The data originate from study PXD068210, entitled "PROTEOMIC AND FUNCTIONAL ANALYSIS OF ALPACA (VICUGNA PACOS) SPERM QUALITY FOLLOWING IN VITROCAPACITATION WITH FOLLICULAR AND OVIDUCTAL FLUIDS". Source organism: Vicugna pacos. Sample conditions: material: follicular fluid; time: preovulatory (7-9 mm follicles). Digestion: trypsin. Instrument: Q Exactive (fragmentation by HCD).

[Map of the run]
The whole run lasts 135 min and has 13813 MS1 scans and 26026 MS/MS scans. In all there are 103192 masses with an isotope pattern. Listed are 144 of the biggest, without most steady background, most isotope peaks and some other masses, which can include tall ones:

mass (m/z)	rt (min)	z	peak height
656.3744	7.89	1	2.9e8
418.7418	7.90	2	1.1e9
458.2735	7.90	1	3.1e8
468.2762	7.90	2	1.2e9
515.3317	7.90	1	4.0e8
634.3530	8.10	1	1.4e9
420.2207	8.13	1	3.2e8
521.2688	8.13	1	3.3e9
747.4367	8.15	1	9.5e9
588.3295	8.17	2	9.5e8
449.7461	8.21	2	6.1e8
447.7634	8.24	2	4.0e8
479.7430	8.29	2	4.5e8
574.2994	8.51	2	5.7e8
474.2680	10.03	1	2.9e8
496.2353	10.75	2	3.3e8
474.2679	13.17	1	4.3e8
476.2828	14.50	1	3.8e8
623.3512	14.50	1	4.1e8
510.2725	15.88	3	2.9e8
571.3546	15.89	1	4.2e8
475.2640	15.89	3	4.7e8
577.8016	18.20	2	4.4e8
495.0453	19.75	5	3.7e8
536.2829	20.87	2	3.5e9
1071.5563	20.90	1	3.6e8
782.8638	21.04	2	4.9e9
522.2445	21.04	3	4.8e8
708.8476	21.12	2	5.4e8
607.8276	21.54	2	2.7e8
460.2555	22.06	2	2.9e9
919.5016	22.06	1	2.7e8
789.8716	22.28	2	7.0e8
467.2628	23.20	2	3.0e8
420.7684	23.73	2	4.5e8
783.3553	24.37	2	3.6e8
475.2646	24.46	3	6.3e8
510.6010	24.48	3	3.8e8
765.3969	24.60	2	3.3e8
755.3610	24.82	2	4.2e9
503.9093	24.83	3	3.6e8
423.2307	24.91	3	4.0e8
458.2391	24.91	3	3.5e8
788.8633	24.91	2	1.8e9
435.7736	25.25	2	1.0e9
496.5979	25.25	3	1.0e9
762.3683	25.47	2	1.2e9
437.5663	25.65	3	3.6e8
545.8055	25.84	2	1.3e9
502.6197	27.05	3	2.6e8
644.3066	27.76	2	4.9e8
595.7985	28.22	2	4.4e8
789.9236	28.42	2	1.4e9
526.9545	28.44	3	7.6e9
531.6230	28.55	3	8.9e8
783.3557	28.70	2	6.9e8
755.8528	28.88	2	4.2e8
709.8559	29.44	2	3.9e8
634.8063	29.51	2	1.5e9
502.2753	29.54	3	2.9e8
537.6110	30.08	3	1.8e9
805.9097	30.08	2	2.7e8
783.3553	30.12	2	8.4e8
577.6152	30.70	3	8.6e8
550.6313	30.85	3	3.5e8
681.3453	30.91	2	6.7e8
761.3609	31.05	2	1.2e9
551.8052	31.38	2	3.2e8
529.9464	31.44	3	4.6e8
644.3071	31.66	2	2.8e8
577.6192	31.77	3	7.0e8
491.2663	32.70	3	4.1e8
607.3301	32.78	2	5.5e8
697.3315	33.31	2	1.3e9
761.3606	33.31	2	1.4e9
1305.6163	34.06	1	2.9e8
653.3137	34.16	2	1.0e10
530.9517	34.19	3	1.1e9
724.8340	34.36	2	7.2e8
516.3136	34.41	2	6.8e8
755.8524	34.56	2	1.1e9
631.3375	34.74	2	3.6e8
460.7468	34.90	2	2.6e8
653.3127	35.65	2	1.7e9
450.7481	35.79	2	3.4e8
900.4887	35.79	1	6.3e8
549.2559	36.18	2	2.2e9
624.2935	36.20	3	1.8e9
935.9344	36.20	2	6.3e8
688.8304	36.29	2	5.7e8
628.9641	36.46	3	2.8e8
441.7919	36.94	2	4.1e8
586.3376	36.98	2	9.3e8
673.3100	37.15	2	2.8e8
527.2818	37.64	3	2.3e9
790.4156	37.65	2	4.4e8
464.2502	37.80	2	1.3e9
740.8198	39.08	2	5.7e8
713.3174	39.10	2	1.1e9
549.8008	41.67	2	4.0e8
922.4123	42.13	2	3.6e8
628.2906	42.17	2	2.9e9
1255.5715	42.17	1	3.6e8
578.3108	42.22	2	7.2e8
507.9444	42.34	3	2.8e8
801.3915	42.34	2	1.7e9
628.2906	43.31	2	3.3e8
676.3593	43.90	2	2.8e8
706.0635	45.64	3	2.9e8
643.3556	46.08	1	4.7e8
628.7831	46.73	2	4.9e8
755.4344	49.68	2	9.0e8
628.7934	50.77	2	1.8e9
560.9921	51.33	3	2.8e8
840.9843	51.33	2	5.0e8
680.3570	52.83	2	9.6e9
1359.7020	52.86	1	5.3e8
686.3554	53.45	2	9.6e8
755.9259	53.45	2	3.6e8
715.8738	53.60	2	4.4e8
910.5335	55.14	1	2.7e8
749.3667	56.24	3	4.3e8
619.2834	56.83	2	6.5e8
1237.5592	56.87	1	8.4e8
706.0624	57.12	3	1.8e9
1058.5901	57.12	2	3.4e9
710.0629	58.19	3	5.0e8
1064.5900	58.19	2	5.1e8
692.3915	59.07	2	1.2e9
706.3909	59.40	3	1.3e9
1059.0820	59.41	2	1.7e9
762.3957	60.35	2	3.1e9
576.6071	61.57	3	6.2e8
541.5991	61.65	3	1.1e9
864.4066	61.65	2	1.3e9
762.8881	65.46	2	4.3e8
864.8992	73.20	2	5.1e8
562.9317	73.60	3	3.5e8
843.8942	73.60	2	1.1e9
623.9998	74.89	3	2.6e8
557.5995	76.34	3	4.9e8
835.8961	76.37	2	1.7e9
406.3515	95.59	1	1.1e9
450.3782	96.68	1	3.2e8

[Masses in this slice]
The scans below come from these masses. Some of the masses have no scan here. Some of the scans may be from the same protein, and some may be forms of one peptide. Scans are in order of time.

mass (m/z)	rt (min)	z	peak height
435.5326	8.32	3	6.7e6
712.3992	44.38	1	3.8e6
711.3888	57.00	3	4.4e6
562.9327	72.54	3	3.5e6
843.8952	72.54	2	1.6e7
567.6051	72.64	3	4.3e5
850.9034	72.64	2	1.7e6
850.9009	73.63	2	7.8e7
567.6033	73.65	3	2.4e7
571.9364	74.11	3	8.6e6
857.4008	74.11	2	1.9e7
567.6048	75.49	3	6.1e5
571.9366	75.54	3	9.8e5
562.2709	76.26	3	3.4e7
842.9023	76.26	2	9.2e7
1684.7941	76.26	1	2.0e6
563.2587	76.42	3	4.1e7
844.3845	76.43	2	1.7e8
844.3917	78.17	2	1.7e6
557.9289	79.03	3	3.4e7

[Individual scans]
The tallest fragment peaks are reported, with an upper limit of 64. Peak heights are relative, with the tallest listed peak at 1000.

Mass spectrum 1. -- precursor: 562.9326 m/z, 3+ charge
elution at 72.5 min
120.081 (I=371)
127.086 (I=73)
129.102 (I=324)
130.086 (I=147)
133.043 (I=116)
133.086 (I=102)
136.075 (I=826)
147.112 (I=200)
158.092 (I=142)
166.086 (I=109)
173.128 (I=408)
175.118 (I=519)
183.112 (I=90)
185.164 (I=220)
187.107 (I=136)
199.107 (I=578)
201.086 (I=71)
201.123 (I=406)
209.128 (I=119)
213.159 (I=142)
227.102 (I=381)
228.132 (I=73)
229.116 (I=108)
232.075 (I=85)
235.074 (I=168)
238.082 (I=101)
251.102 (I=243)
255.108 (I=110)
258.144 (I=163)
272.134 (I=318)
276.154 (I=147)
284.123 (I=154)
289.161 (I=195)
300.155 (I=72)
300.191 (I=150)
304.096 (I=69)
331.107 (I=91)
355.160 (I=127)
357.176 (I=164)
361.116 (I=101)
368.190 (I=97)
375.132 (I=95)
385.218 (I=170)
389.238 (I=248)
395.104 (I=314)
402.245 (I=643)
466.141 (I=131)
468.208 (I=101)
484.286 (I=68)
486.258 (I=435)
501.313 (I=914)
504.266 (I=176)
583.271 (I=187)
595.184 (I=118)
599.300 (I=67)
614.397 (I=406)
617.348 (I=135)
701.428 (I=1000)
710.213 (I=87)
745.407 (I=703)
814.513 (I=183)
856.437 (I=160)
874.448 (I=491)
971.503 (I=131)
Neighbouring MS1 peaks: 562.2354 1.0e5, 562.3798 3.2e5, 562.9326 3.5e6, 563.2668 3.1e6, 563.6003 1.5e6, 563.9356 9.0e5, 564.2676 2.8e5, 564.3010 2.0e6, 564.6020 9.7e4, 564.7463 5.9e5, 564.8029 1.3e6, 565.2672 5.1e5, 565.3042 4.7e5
Ion assignments: 175.118 (y1 +R), 289.161 (y2 +N), 402.245 (y3 +L), 501.313 (y4 +V), 614.397 (y5 +L), 701.428 (y6 +S), 814.513 (y7 +L), 235.074 (b2 +M(+15.99)S), 395.104 (b3 +C(+57.02)), 466.141 (b4 +A), 595.184 (b5 +E), 710.213 (b6 +D), 158.092 (y1-17), 272.134 (y2-17), 385.218 (y3-17), 484.286 (y4-17), 331.107 (b3-64), 173.128 (internal LS-28), 183.112 (internal LS-18), 185.164 (internal LV-28), 201.086 (internal AE), 201.123 (internal LS), 213.159 (internal LV), 228.132 (internal LN), 232.075 (internal C(+57.02)A), 300.191 (internal SLV), 361.116 (internal C(+57.02)AE), 133.043 (imm C(cam)), 136.075 (imm Y)
Interpretation: M(+15.99)SC(+57.02)AEDYLSLVLNR
Confidence: very strong

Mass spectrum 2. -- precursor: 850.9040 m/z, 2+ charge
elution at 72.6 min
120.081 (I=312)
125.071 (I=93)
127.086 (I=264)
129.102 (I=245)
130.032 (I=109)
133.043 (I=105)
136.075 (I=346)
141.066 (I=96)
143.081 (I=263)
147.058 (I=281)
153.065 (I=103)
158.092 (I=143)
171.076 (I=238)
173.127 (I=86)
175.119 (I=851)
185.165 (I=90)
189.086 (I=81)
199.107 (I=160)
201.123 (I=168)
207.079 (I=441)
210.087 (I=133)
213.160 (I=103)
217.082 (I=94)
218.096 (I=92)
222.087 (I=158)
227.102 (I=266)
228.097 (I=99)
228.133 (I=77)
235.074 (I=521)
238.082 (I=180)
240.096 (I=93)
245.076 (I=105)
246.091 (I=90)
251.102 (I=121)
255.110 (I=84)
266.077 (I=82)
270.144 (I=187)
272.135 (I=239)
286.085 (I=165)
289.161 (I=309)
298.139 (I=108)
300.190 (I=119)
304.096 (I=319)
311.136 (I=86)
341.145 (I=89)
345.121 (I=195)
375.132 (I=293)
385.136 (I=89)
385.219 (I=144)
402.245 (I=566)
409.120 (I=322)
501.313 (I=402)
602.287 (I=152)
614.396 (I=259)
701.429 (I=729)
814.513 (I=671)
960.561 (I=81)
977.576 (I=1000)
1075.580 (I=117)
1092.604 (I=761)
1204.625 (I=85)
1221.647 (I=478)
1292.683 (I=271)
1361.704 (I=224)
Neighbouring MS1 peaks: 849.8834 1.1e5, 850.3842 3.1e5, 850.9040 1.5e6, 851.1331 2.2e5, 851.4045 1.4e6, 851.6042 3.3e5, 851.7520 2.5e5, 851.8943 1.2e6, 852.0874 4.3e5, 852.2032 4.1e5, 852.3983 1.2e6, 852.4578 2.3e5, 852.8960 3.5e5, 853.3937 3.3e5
Compared with scan 1, this peptide measures about 14.02 Da heavier. Recurring here: scan 1's b2, y1, y2, y3, y4, y5, y6 and y7. Moved by the same mass: that scan's b3 to 409.120.
Ion assignments: 175.119 (y1 +R), 289.161 (y2 +N), 402.245 (y3 +L), 501.313 (y4 +V), 614.396 (y5 +L), 701.429 (y6 +S), 814.513 (y7 +L), 977.576 (y8 +Y), 1092.604 (y9 +D), 1221.647 (y10 +E), 1292.683 (y11 +A), 235.074 (b2 +M(+15.99)S), 409.120 (b3 +C(+71.04)), 158.092 (y1-17), 272.135 (y2-17), 385.219 (y3-17), 1075.580 (y9-17), 1204.625 (y10-17), 171.076 (b2-64), 345.121 (b3-64), 207.079 (a2), 173.127 (internal LS-28), 185.165 (internal LV-28), 201.123 (internal LS), 213.160 (internal LV), 217.082 (internal ED-28), 218.096 (internal C(+71.04)A-28), 228.133 (internal LN), 245.076 (internal ED), 246.091 (internal C(+71.04)A), 300.190 (internal SLV), 375.132 (internal C(+71.04)AE), 136.075 (imm Y)
Interpretation: M(+15.99)SC(+71.04)AEDYLSLVLNR
Confidence: strong

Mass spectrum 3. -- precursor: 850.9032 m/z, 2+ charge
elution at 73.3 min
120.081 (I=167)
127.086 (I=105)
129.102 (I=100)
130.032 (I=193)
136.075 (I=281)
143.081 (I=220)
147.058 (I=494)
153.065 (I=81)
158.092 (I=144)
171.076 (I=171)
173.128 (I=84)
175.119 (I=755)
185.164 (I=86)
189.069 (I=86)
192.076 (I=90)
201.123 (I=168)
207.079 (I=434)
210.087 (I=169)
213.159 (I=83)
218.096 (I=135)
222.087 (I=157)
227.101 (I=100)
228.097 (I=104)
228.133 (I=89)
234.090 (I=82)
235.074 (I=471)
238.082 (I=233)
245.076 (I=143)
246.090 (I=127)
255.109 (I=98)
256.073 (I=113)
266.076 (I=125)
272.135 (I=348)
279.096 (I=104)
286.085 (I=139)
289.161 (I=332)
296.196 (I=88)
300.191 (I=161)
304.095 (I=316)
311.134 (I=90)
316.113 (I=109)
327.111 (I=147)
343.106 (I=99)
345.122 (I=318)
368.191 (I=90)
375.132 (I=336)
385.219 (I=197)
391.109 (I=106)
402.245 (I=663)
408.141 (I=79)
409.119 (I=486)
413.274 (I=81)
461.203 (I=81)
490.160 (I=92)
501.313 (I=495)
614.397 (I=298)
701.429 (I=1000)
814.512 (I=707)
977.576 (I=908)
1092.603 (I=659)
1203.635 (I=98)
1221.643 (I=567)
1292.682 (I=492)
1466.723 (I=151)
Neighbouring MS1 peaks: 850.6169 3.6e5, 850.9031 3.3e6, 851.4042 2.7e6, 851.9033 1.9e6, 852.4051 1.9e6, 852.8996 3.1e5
The same precursor as scan 2. The peaks in common include that scan's y4, y5, y6, y7, y8, y9, y10 and y11.
Ion assignments: 175.119 (y1 +R), 289.161 (y2 +N), 402.245 (y3 +L), 501.313 (y4 +V), 614.397 (y5 +L), 701.429 (y6 +S), 814.512 (y7 +L), 977.576 (y8 +Y), 1092.603 (y9 +D), 1221.643 (y10 +E), 1292.682 (y11 +A), 1466.723 (y12 +C(+71.04)), 235.074 (b2 +M(+15.99)S), 409.119 (b3 +C(+71.04)), 158.092 (y1-17), 272.135 (y2-17), 385.219 (y3-17), 1203.635 (y10-18), 171.076 (b2-64), 345.122 (b3-64), 391.109 (b3-18), 207.079 (a2), 173.128 (internal LS-28), 185.164 (internal LV-28), 201.123 (internal LS), 213.159 (internal LV), 218.096 (internal C(+71.04)A-28), 228.133 (internal LN), 245.076 (internal ED), 246.090 (internal C(+71.04)A), 279.096 (internal DY), 300.191 (internal SLV), 316.113 (internal AED), 375.132 (internal C(+71.04)AE), 408.141 (internal EDY), 413.274 (internal LSLV), 490.160 (internal C(+71.04)AED), 136.075 (imm Y)
Interpretation: M(+15.99)SC(+71.04)AEDYLSLVLNR
Confidence: strong

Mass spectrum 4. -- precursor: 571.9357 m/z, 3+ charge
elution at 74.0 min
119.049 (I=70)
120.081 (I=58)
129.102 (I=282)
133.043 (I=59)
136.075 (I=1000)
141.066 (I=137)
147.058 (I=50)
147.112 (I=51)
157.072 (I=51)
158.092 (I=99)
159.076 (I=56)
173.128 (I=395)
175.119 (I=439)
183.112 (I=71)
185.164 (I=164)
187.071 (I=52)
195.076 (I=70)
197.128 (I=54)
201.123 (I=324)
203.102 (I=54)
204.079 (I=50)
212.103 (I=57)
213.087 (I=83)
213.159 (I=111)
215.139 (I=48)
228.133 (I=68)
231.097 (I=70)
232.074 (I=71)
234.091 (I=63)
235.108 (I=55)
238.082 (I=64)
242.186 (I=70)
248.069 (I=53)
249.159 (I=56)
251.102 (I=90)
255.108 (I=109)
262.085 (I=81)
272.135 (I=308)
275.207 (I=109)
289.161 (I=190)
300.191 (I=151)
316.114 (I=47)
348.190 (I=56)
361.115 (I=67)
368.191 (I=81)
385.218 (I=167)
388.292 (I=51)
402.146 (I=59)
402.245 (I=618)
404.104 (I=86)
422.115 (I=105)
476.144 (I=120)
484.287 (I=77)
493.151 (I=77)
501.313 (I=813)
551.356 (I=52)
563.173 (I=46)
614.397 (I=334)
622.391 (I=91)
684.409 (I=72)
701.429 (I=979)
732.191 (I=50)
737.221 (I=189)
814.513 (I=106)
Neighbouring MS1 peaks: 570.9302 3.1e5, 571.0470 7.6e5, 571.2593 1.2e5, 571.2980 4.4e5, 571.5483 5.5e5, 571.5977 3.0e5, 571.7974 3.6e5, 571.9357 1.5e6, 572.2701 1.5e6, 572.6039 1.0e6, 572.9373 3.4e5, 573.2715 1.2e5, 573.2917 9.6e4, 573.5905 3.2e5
Against scan 1, this peptide measures about 27.01 Da heavier. Shared peaks include that scan's y1, y2, y3, y4, y5, y6 and y7. Moved by the same mass: scan 1's b2 to 262.085, b3 to 422.115, b4 to 493.151, b6 to 737.221.
Ion assignments: 175.119 (y1 +R), 289.161 (y2 +N), 402.245 (y3 +L), 501.313 (y4 +V), 614.397 (y5 +L), 701.429 (y6 +S), 814.513 (y7 +L), 262.085 (b2 +(+43.01)-MS), 422.115 (b3 +C(+57.02)), 493.151 (b4 +A), 737.221 (b6 +ED), 158.092 (y1-17), 272.135 (y2-17), 385.218 (y3-17), 484.287 (y4-17), 684.409 (y6-17), 404.104 (b3-18), 147.058 (a1), 234.091 (a2), 173.128 (internal LS-28), 183.112 (internal LS-18), 185.164 (internal LV-28), 201.123 (internal LS), 204.079 (internal C(+57.02)A-28), 213.159 (internal LV), 228.133 (internal LN), 232.074 (internal C(+57.02)A), 248.069 (internal SC(+57.02)), 300.191 (internal SLV), 316.114 (internal AED), 361.115 (internal C(+57.02)AE), 476.144 (internal C(+57.02)AED), 133.043 (imm C(cam)), 136.075 (imm Y)
Interpretation: (+43.01)-MSC(+57.02)AEDYLSLVLNR
Confidence: strong

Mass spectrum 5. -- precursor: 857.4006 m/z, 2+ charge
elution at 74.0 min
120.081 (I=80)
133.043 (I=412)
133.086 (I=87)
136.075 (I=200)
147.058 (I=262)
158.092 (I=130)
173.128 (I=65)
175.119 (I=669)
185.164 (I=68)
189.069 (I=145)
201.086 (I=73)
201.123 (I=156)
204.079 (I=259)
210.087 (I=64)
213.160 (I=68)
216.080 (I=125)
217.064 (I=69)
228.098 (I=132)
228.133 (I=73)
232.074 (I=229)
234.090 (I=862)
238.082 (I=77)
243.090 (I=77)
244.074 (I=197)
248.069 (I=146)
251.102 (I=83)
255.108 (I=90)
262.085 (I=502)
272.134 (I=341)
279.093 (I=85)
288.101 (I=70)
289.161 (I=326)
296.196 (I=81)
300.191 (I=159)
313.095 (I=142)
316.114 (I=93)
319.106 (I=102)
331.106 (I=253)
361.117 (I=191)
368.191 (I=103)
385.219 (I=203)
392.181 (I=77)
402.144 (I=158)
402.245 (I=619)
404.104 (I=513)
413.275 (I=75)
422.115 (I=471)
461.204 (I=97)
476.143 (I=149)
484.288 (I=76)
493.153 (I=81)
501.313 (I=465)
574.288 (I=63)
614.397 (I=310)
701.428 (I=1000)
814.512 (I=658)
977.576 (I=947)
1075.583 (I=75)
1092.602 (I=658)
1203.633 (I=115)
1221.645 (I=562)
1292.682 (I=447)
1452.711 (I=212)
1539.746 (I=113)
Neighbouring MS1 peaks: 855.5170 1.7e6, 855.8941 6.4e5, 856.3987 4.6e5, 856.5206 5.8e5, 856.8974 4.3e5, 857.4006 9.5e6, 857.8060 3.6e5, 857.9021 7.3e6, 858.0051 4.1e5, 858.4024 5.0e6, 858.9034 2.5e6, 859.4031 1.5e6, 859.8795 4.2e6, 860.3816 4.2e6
Same neutral mass as scan 4, at another charge and at about the same time. Shared peaks include that scan's b4, y1, y2, y3, y4, y5, y6 and y7.
Ion assignments: 175.119 (y1 +R), 289.161 (y2 +N), 402.245 (y3 +L), 501.313 (y4 +V), 614.397 (y5 +L), 701.428 (y6 +S), 814.512 (y7 +L), 977.576 (y8 +Y), 1092.602 (y9 +D), 1221.645 (y10 +E), 1292.682 (y11 +A), 1452.711 (y12 +C(+57.02)), 1539.746 (y13 +S), 262.085 (b2 +(+43.01)-MS), 422.115 (b3 +C(+57.02)), 493.153 (b4 +A), 158.092 (y1-17), 272.134 (y2-17), 385.219 (y3-17), 484.288 (y4-17), 1075.583 (y9-17), 1203.633 (y10-18), 244.074 (b2-18), 404.104 (b3-18), 147.058 (a1), 234.090 (a2), 173.128 (internal LS-28), 185.164 (internal LV-28), 201.086 (internal AE), 201.123 (internal LS), 204.079 (internal C(+57.02)A-28), 213.160 (internal LV), 228.133 (internal LN), 232.074 (internal C(+57.02)A), 248.069 (internal SC(+57.02)), 300.191 (internal SLV), 316.114 (internal AED), 319.106 (internal SC(+57.02)A), 361.117 (internal C(+57.02)AE), 392.181 (internal DYL), 413.275 (internal LSLV), 476.143 (internal C(+57.02)AED), 133.043 (imm C(cam)), 136.075 (imm Y)
Interpretation: (+43.01)-MSC(+57.02)AEDYLSLVLNR
Confidence: strong

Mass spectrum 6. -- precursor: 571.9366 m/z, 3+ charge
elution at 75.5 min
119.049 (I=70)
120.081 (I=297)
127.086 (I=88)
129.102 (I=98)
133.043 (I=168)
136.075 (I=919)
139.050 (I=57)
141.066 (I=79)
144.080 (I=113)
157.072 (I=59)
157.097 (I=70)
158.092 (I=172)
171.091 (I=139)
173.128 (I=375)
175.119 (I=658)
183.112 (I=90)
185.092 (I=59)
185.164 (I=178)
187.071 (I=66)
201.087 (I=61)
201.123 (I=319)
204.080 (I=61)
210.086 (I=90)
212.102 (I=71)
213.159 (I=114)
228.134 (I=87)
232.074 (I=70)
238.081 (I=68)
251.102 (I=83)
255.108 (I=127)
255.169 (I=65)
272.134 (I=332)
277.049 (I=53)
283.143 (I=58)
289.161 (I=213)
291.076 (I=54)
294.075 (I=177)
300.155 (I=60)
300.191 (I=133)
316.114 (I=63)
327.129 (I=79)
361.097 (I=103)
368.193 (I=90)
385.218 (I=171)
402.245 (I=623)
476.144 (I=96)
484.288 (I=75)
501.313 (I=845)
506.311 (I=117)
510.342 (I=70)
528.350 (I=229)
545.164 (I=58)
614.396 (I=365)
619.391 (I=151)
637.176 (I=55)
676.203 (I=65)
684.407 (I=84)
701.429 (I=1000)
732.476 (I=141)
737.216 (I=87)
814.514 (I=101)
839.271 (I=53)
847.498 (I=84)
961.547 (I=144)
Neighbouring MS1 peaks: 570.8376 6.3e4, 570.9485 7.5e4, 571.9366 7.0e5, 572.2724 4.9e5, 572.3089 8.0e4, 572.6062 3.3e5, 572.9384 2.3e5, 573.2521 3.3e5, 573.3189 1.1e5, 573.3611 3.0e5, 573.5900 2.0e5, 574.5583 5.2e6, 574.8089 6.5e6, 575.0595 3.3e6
Same neutral mass as scan 5, in a different charge state. Recurring here: that scan's y1, y2, y3, y4, y5, y6 and y7.
Ion assignments: 175.119 (y1 +R), 289.161 (y2 +N), 402.245 (y3 +L), 501.313 (y4 +V), 614.396 (y5 +L), 701.429 (y6 +S), 814.514 (y7 +L), 737.216 (b6), 158.092 (y1-17), 272.134 (y2-17), 385.218 (y3-17), 484.288 (y4-17), 684.407 (y6-17), 173.128 (internal LS-28), 183.112 (internal LS-18), 185.164 (internal LV-28), 201.087 (internal AE), 201.123 (internal LS), 204.080 (internal C(+57.02)A-28), 213.159 (internal LV), 228.134 (internal LN), 232.074 (internal C(+57.02)A), 300.191 (internal SLV), 316.114 (internal AED), 476.144 (internal C(+57.02)AED), 133.043 (imm C(cam)), 136.075 (imm Y)
Interpretation: (+43.01)-MSC(+57.02)AEDYLSLVLNR
Confidence: weak

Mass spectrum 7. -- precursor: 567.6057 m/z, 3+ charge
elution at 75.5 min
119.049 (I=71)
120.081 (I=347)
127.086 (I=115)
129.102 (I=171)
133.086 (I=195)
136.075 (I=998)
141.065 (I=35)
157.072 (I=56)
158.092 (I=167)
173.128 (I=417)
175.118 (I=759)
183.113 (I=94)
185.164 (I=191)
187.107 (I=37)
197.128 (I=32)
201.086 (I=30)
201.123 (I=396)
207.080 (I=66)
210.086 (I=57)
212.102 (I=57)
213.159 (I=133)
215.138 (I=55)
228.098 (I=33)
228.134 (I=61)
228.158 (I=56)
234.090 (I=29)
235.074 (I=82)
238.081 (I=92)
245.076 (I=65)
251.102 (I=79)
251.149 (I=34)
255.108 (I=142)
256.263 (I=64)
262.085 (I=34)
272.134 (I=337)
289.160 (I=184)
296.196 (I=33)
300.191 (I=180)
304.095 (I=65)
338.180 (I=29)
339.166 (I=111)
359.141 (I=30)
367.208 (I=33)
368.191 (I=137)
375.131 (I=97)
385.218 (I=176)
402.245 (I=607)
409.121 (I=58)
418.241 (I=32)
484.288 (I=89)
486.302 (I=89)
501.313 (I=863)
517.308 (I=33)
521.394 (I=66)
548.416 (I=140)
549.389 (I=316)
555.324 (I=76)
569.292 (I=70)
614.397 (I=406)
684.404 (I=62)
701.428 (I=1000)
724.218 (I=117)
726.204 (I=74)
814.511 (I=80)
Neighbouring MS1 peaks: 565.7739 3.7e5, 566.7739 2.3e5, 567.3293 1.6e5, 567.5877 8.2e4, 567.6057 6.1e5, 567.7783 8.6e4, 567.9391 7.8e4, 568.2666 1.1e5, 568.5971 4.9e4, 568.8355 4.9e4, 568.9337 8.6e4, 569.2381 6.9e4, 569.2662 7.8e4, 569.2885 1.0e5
Same neutral mass as scan 2, at another charge, but 3 min later. Recurring here: scan 2's b3, y1, y2, y3, y4, y5, y6 and y7.
Ion assignments: 175.118 (y1 +R), 289.160 (y2 +N), 402.245 (y3 +L), 501.313 (y4 +V), 614.397 (y5 +L), 701.428 (y6 +S), 814.511 (y7 +L), 235.074 (b2 +M(+15.99)S), 409.121 (b3 +C(+71.04)), 158.092 (y1-17), 272.134 (y2-17), 385.218 (y3-17), 484.288 (y4-17), 684.404 (y6-17), 207.080 (a2), 173.128 (internal LS-28), 183.113 (internal LS-18), 185.164 (internal LV-28), 201.086 (internal AE), 201.123 (internal LS), 213.159 (internal LV), 228.134 (internal LN), 234.090 (internal SC(+71.04)-28), 245.076 (internal ED), 262.085 (internal SC(+71.04)), 300.191 (internal SLV), 375.131 (internal C(+71.04)AE), 136.075 (imm Y)
Interpretation: M(+15.99)SC(+71.04)AEDYLSLVLNR
Confidence: moderate

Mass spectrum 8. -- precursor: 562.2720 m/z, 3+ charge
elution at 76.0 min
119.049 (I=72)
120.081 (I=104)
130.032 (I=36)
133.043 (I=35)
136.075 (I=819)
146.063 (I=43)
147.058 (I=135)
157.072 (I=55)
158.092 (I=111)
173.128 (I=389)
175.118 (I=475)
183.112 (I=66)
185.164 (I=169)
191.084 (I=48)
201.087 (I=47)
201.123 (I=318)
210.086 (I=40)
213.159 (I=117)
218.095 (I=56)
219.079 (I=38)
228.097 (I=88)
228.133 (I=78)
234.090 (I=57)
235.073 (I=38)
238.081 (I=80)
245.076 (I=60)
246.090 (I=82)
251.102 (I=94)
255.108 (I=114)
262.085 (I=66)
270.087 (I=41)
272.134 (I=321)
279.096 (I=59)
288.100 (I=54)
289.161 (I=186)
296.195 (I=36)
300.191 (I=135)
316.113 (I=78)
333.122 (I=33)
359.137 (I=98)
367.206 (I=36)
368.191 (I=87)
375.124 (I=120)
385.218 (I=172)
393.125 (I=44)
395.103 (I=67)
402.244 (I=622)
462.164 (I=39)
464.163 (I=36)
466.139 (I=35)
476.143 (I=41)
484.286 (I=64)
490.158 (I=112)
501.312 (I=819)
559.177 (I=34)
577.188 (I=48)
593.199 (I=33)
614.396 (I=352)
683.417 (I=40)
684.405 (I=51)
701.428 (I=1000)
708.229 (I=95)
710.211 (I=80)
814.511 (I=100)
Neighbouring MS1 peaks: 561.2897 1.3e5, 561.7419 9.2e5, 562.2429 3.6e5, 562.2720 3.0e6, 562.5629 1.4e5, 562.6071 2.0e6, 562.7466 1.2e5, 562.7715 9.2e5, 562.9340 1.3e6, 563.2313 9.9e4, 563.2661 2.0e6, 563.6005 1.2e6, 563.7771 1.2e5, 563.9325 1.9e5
Relative to scan 3, the neutral mass is about 16.00 Da lighter. Recurring here: that scan's y1, y2, y3, y4, y5, y6 and y7. Moved by the same mass: scan 3's b2 to 219.079, b3 to 393.125.
Ion assignments: 175.118 (y1 +R), 289.161 (y2 +N), 402.244 (y3 +L), 501.312 (y4 +V), 614.396 (y5 +L), 701.428 (y6 +S), 814.511 (y7 +L), 219.079 (b2 +MS), 393.125 (b3 +C(+71.04)), 464.163 (b4 +A), 593.199 (b5 +E), 708.229 (b6 +D), 158.092 (y1-17), 272.134 (y2-17), 385.218 (y3-17), 484.286 (y4-17), 683.417 (y6-18), 684.405 (y6-17), 191.084 (a2), 173.128 (internal LS-28), 183.112 (internal LS-18), 185.164 (internal LV-28), 201.087 (internal AE), 201.123 (internal LS), 213.159 (internal LV), 218.095 (internal C(+71.04)A-28), 228.133 (internal LN), 234.090 (internal SC(+71.04)-28), 245.076 (internal ED), 246.090 (internal C(+71.04)A), 251.102 (internal DY-28), 262.085 (internal SC(+71.04)), 279.096 (internal DY), 300.191 (internal SLV), 316.113 (internal AED), 333.122 (internal SC(+71.04)A), 462.164 (internal SC(+71.04)AE), 490.158 (internal C(+71.04)AED), 136.075 (imm Y)
Interpretation: MSC(+71.04)AEDYLSLVLNR
Confidence: strong

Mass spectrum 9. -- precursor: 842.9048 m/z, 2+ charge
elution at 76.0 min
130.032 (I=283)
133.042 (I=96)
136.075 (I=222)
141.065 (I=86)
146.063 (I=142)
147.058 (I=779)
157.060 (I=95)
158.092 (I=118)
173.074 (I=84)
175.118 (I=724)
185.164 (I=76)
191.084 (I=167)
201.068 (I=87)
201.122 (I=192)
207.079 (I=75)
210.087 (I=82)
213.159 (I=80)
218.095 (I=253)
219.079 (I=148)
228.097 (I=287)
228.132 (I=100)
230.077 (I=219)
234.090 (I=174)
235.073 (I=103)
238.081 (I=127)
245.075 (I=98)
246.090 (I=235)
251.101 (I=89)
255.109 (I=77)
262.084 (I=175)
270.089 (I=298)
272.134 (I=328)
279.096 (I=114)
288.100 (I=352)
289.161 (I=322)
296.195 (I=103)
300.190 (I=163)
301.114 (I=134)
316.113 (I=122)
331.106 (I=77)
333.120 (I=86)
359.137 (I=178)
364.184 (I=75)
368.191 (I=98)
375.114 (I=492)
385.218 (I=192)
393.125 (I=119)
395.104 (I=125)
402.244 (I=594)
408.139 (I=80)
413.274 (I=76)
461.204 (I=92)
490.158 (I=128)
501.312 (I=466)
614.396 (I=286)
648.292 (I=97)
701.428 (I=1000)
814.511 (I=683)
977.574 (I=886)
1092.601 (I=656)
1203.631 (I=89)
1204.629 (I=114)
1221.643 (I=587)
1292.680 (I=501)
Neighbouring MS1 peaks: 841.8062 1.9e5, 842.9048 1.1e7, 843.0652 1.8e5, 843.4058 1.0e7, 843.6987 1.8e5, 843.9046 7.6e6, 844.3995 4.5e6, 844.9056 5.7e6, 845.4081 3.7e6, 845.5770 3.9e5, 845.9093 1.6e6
Same neutral mass as scan 8, at another charge and at about the same time. Recurring here: that scan's b3, y1, y2, y3, y4, y5, y6 and y7.
Ion assignments: 175.118 (y1 +R), 289.161 (y2 +N), 402.244 (y3 +L), 501.312 (y4 +V), 614.396 (y5 +L), 701.428 (y6 +S), 814.511 (y7 +L), 977.574 (y8 +Y), 1092.601 (y9 +D), 1221.643 (y10 +E), 1292.680 (y11 +A), 219.079 (b2 +MS), 393.125 (b3 +C(+71.04)), 158.092 (y1-17), 272.134 (y2-17), 385.218 (y3-17), 1203.631 (y10-18), 201.068 (b2-18), 375.114 (b3-18), 191.084 (a2), 185.164 (internal LV-28), 201.122 (internal LS), 213.159 (internal LV), 218.095 (internal C(+71.04)A-28), 228.132 (internal LN), 234.090 (internal SC(+71.04)-28), 245.075 (internal ED), 246.090 (internal C(+71.04)A), 251.101 (internal DY-28), 262.084 (internal SC(+71.04)), 279.096 (internal DY), 300.190 (internal SLV), 316.113 (internal AED), 333.120 (internal SC(+71.04)A), 364.184 (internal YLS), 408.139 (internal EDY), 413.274 (internal LSLV), 490.158 (internal C(+71.04)AED), 136.075 (imm Y), 1204.629 (y10-18+i)
Interpretation: MSC(+71.04)AEDYLSLVLNR
Confidence: strong

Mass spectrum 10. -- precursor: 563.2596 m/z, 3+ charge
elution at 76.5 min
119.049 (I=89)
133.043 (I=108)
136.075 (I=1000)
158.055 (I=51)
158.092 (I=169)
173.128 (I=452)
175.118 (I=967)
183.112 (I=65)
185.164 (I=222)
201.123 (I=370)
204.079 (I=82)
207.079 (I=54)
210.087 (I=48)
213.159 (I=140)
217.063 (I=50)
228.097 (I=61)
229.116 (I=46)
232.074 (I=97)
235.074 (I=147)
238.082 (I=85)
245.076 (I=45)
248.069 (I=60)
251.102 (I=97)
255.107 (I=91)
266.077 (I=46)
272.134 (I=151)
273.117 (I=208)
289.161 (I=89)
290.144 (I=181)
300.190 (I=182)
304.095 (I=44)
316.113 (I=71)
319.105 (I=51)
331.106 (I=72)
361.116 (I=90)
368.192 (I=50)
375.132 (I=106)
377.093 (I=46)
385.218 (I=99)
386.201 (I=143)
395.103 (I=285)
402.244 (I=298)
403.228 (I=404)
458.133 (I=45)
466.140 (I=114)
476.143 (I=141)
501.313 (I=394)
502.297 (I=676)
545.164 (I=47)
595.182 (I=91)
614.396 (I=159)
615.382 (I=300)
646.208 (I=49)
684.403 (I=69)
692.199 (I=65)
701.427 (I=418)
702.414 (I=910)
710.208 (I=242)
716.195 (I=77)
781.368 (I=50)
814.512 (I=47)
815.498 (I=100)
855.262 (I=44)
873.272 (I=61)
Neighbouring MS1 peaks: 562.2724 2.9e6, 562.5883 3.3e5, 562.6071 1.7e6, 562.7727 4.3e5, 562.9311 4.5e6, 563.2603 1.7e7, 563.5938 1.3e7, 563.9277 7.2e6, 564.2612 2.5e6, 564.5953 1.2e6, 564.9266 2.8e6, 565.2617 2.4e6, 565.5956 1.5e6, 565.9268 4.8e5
Compared with scan 1, this peptide measures about 0.98 Da heavier. Shared peaks include scan 1's b2, b3, b4, b5, b6 and y1. Shifted by that mass: that scan's y2 to 290.144, y3 to 403.228, y4 to 502.297, y5 to 615.382, y6 to 702.414.
Ion assignments: 175.118 (y1 +R), 290.144 (y2 +N(+0.98)), 403.228 (y3 +L), 502.297 (y4 +V), 615.382 (y5 +L), 702.414 (y6 +S), 815.498 (y7 +L), 235.074 (b2 +M(+15.99)S), 395.103 (b3 +C(+57.02)), 466.140 (b4 +A), 595.182 (b5 +E), 710.208 (b6 +D), 873.272 (b7 +Y), 158.092 (y1-17), 272.134 (y2-18), 273.117 (y2-17), 385.218 (y3-18), 386.201 (y3-17), 684.403 (y6-18), 217.063 (b2-18), 331.106 (b3-64), 377.093 (b3-18), 646.208 (b6-64), 692.199 (b6-18), 855.262 (b7-18), 207.079 (a2), 173.128 (internal LS-28), 183.112 (internal LS-18), 185.164 (internal LV-28), 201.123 (internal LS), 204.079 (internal C(+57.02)A-28), 213.159 (internal LV), 229.116 (internal LN(+0.98)), 232.074 (internal C(+57.02)A), 245.076 (internal ED), 248.069 (internal SC(+57.02)), 300.190 (internal SLV), 316.113 (internal AED), 319.105 (internal SC(+57.02)A), 361.116 (internal C(+57.02)AE), 476.143 (internal C(+57.02)AED), 133.043 (imm C(cam)), 136.075 (imm Y)
Interpretation: M(+15.99)SC(+57.02)AEDYLSLVLN(+0.98)R
Confidence: strong

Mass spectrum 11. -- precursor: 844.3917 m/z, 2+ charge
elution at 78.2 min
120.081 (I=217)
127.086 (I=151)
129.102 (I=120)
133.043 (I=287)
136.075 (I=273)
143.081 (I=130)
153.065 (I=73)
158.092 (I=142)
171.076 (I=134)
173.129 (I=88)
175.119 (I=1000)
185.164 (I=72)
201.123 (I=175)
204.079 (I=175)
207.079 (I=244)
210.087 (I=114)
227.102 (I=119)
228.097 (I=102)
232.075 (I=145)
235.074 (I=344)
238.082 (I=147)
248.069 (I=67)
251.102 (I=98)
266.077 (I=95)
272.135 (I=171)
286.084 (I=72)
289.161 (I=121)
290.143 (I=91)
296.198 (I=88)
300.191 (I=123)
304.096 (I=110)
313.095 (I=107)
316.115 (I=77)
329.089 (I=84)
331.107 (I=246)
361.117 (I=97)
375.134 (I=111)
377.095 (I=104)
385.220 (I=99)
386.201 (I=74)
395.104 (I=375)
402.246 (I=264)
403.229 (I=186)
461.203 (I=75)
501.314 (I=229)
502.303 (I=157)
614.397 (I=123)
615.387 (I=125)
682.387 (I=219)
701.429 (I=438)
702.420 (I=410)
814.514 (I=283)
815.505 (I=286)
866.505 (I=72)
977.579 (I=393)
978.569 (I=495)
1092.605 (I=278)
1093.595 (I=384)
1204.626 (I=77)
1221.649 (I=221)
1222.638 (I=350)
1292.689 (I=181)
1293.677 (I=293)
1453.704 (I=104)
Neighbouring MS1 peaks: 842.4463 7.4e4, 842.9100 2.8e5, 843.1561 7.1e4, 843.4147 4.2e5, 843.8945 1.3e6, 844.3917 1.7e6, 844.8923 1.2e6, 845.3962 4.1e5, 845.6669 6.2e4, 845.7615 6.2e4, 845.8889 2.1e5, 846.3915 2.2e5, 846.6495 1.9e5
The same neutral mass as scan 10, in a different charge state, but 2 min later. Shared peaks include scan 10's b3, y1, y2, y3, y4, y5, y6 and y7.
Ion assignments: 175.119 (y1 +R), 290.143 (y2 +N(+0.98)), 403.229 (y3 +L), 502.303 (y4 +V), 615.387 (y5 +L), 702.420 (y6 +S), 815.505 (y7 +L), 978.569 (y8 +Y), 1093.595 (y9 +D), 1222.638 (y10 +E), 1293.677 (y11 +A), 1453.704 (y12 +C(+57.02)), 235.074 (b2 +M(+15.99)S), 395.104 (b3 +C(+57.02)), 158.092 (y1-17), 272.135 (y2-18), 385.220 (y3-18), 386.201 (y3-17), 1204.626 (y10-18), 171.076 (b2-64), 331.107 (b3-64), 377.095 (b3-18), 207.079 (a2), 173.129 (internal LS-28), 201.123 (internal LS), 232.075 (internal C(+57.02)A), 248.069 (internal SC(+57.02)), 300.191 (internal SLV), 316.115 (internal AED), 361.117 (internal C(+57.02)AE), 133.043 (imm C(cam)), 136.075 (imm Y)
Interpretation: M(+15.99)SC(+57.02)AEDYLSLVLN(+0.98)R
Confidence: moderate

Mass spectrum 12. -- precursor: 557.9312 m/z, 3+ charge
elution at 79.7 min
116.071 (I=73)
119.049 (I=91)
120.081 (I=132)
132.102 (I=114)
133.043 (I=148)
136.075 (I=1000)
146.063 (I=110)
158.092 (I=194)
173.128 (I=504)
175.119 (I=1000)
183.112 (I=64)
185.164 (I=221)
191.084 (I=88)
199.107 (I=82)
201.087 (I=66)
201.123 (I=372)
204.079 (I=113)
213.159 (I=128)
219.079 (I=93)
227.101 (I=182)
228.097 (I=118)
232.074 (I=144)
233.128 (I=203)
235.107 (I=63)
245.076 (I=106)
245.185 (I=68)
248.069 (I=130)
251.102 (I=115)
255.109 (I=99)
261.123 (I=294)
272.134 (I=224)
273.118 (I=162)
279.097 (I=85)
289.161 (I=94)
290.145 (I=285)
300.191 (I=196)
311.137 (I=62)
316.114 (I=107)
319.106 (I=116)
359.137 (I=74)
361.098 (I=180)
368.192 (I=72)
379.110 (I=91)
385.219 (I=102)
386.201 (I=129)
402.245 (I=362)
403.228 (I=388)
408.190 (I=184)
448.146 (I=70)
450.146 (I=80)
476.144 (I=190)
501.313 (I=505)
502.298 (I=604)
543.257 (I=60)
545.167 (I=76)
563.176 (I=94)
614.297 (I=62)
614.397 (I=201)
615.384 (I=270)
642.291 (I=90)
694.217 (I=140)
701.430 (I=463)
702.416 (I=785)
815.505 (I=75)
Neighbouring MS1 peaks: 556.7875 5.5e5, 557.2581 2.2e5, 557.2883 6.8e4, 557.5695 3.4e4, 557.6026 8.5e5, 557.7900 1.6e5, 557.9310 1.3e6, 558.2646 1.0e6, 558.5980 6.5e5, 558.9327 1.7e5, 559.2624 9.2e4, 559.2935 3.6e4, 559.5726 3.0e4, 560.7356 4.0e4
Compared with scan 10, the neutral mass is about 15.99 Da lighter. Recurring here: scan 10's y1, y2, y3, y4, y5, y6 and y7. Shifted by that mass: that scan's b3 to 379.110, b4 to 450.146, b6 to 694.217.
Ion assignments: 175.119 (y1 +R), 290.145 (y2 +N(+0.98)), 403.228 (y3 +L), 502.298 (y4 +V), 615.384 (y5 +L), 702.416 (y6 +S), 815.505 (y7 +L), 219.079 (b2 +MS), 379.110 (b3 +C(+57.02)), 450.146 (b4 +A), 694.217 (b6 +ED), 158.092 (y1-17), 272.134 (y2-18), 273.118 (y2-17), 385.219 (y3-18), 386.201 (y3-17), 361.098 (b3-18), 191.084 (a2), 173.128 (internal LS-28), 183.112 (internal LS-18), 185.164 (internal LV-28), 201.087 (internal AE), 201.123 (internal LS), 204.079 (internal C(+57.02)A-28), 213.159 (internal LV), 232.074 (internal C(+57.02)A), 245.076 (internal ED), 248.069 (internal SC(+57.02)), 251.102 (internal DY-28), 279.097 (internal DY), 300.191 (internal SLV), 316.114 (internal AED), 319.106 (internal SC(+57.02)A), 448.146 (internal SC(+57.02)AE), 476.144 (internal C(+57.02)AED), 133.043 (imm C(cam)), 136.075 (imm Y)
Interpretation: MSC(+57.02)AEDYLSLVLN(+0.98)R
Confidence: weak
Competing matches: MSC(+57.02)AEDYLSLVLNR selected as M+1 [very weak]
The 1 Da shift has two readings: isotope or deamidation.

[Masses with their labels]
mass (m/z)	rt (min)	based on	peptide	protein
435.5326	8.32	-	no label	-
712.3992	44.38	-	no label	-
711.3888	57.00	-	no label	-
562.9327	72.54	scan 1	M(+15.99)SC(+57.02)AEDYLSLVLNR	ALB
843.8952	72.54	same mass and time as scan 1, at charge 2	M(+15.99)SC(+57.02)AEDYLSLVLNR	ALB
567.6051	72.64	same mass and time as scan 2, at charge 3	M(+15.99)SC(+71.04)AEDYLSLVLNR	ALB
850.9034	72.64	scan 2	M(+15.99)SC(+71.04)AEDYLSLVLNR	ALB
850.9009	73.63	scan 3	M(+15.99)SC(+71.04)AEDYLSLVLNR	ALB
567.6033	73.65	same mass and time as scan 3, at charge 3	M(+15.99)SC(+71.04)AEDYLSLVLNR	ALB
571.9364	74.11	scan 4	(+43.01)-MSC(+57.02)AEDYLSLVLNR	ALB
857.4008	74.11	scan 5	(+43.01)-MSC(+57.02)AEDYLSLVLNR	ALB
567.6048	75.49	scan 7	M(+15.99)SC(+71.04)AEDYLSLVLNR (uncertain)	ALB, if the peptide is right
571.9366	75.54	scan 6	(+43.01)-MSC(+57.02)AEDYLSLVLNR (uncertain)	ALB, if the peptide is right
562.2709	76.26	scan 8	MSC(+71.04)AEDYLSLVLNR	ALB
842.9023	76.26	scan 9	MSC(+71.04)AEDYLSLVLNR	ALB
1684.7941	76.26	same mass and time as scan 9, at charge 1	MSC(+71.04)AEDYLSLVLNR	ALB
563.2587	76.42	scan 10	M(+15.99)SC(+57.02)AEDYLSLVLN(+0.98)R	ALB
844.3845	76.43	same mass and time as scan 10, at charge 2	M(+15.99)SC(+57.02)AEDYLSLVLN(+0.98)R	ALB
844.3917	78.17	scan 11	M(+15.99)SC(+57.02)AEDYLSLVLN(+0.98)R (uncertain)	ALB, if the peptide is right
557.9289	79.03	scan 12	MSC(+57.02)AEDYLSLVLN(+0.98)R (uncertain)	ALB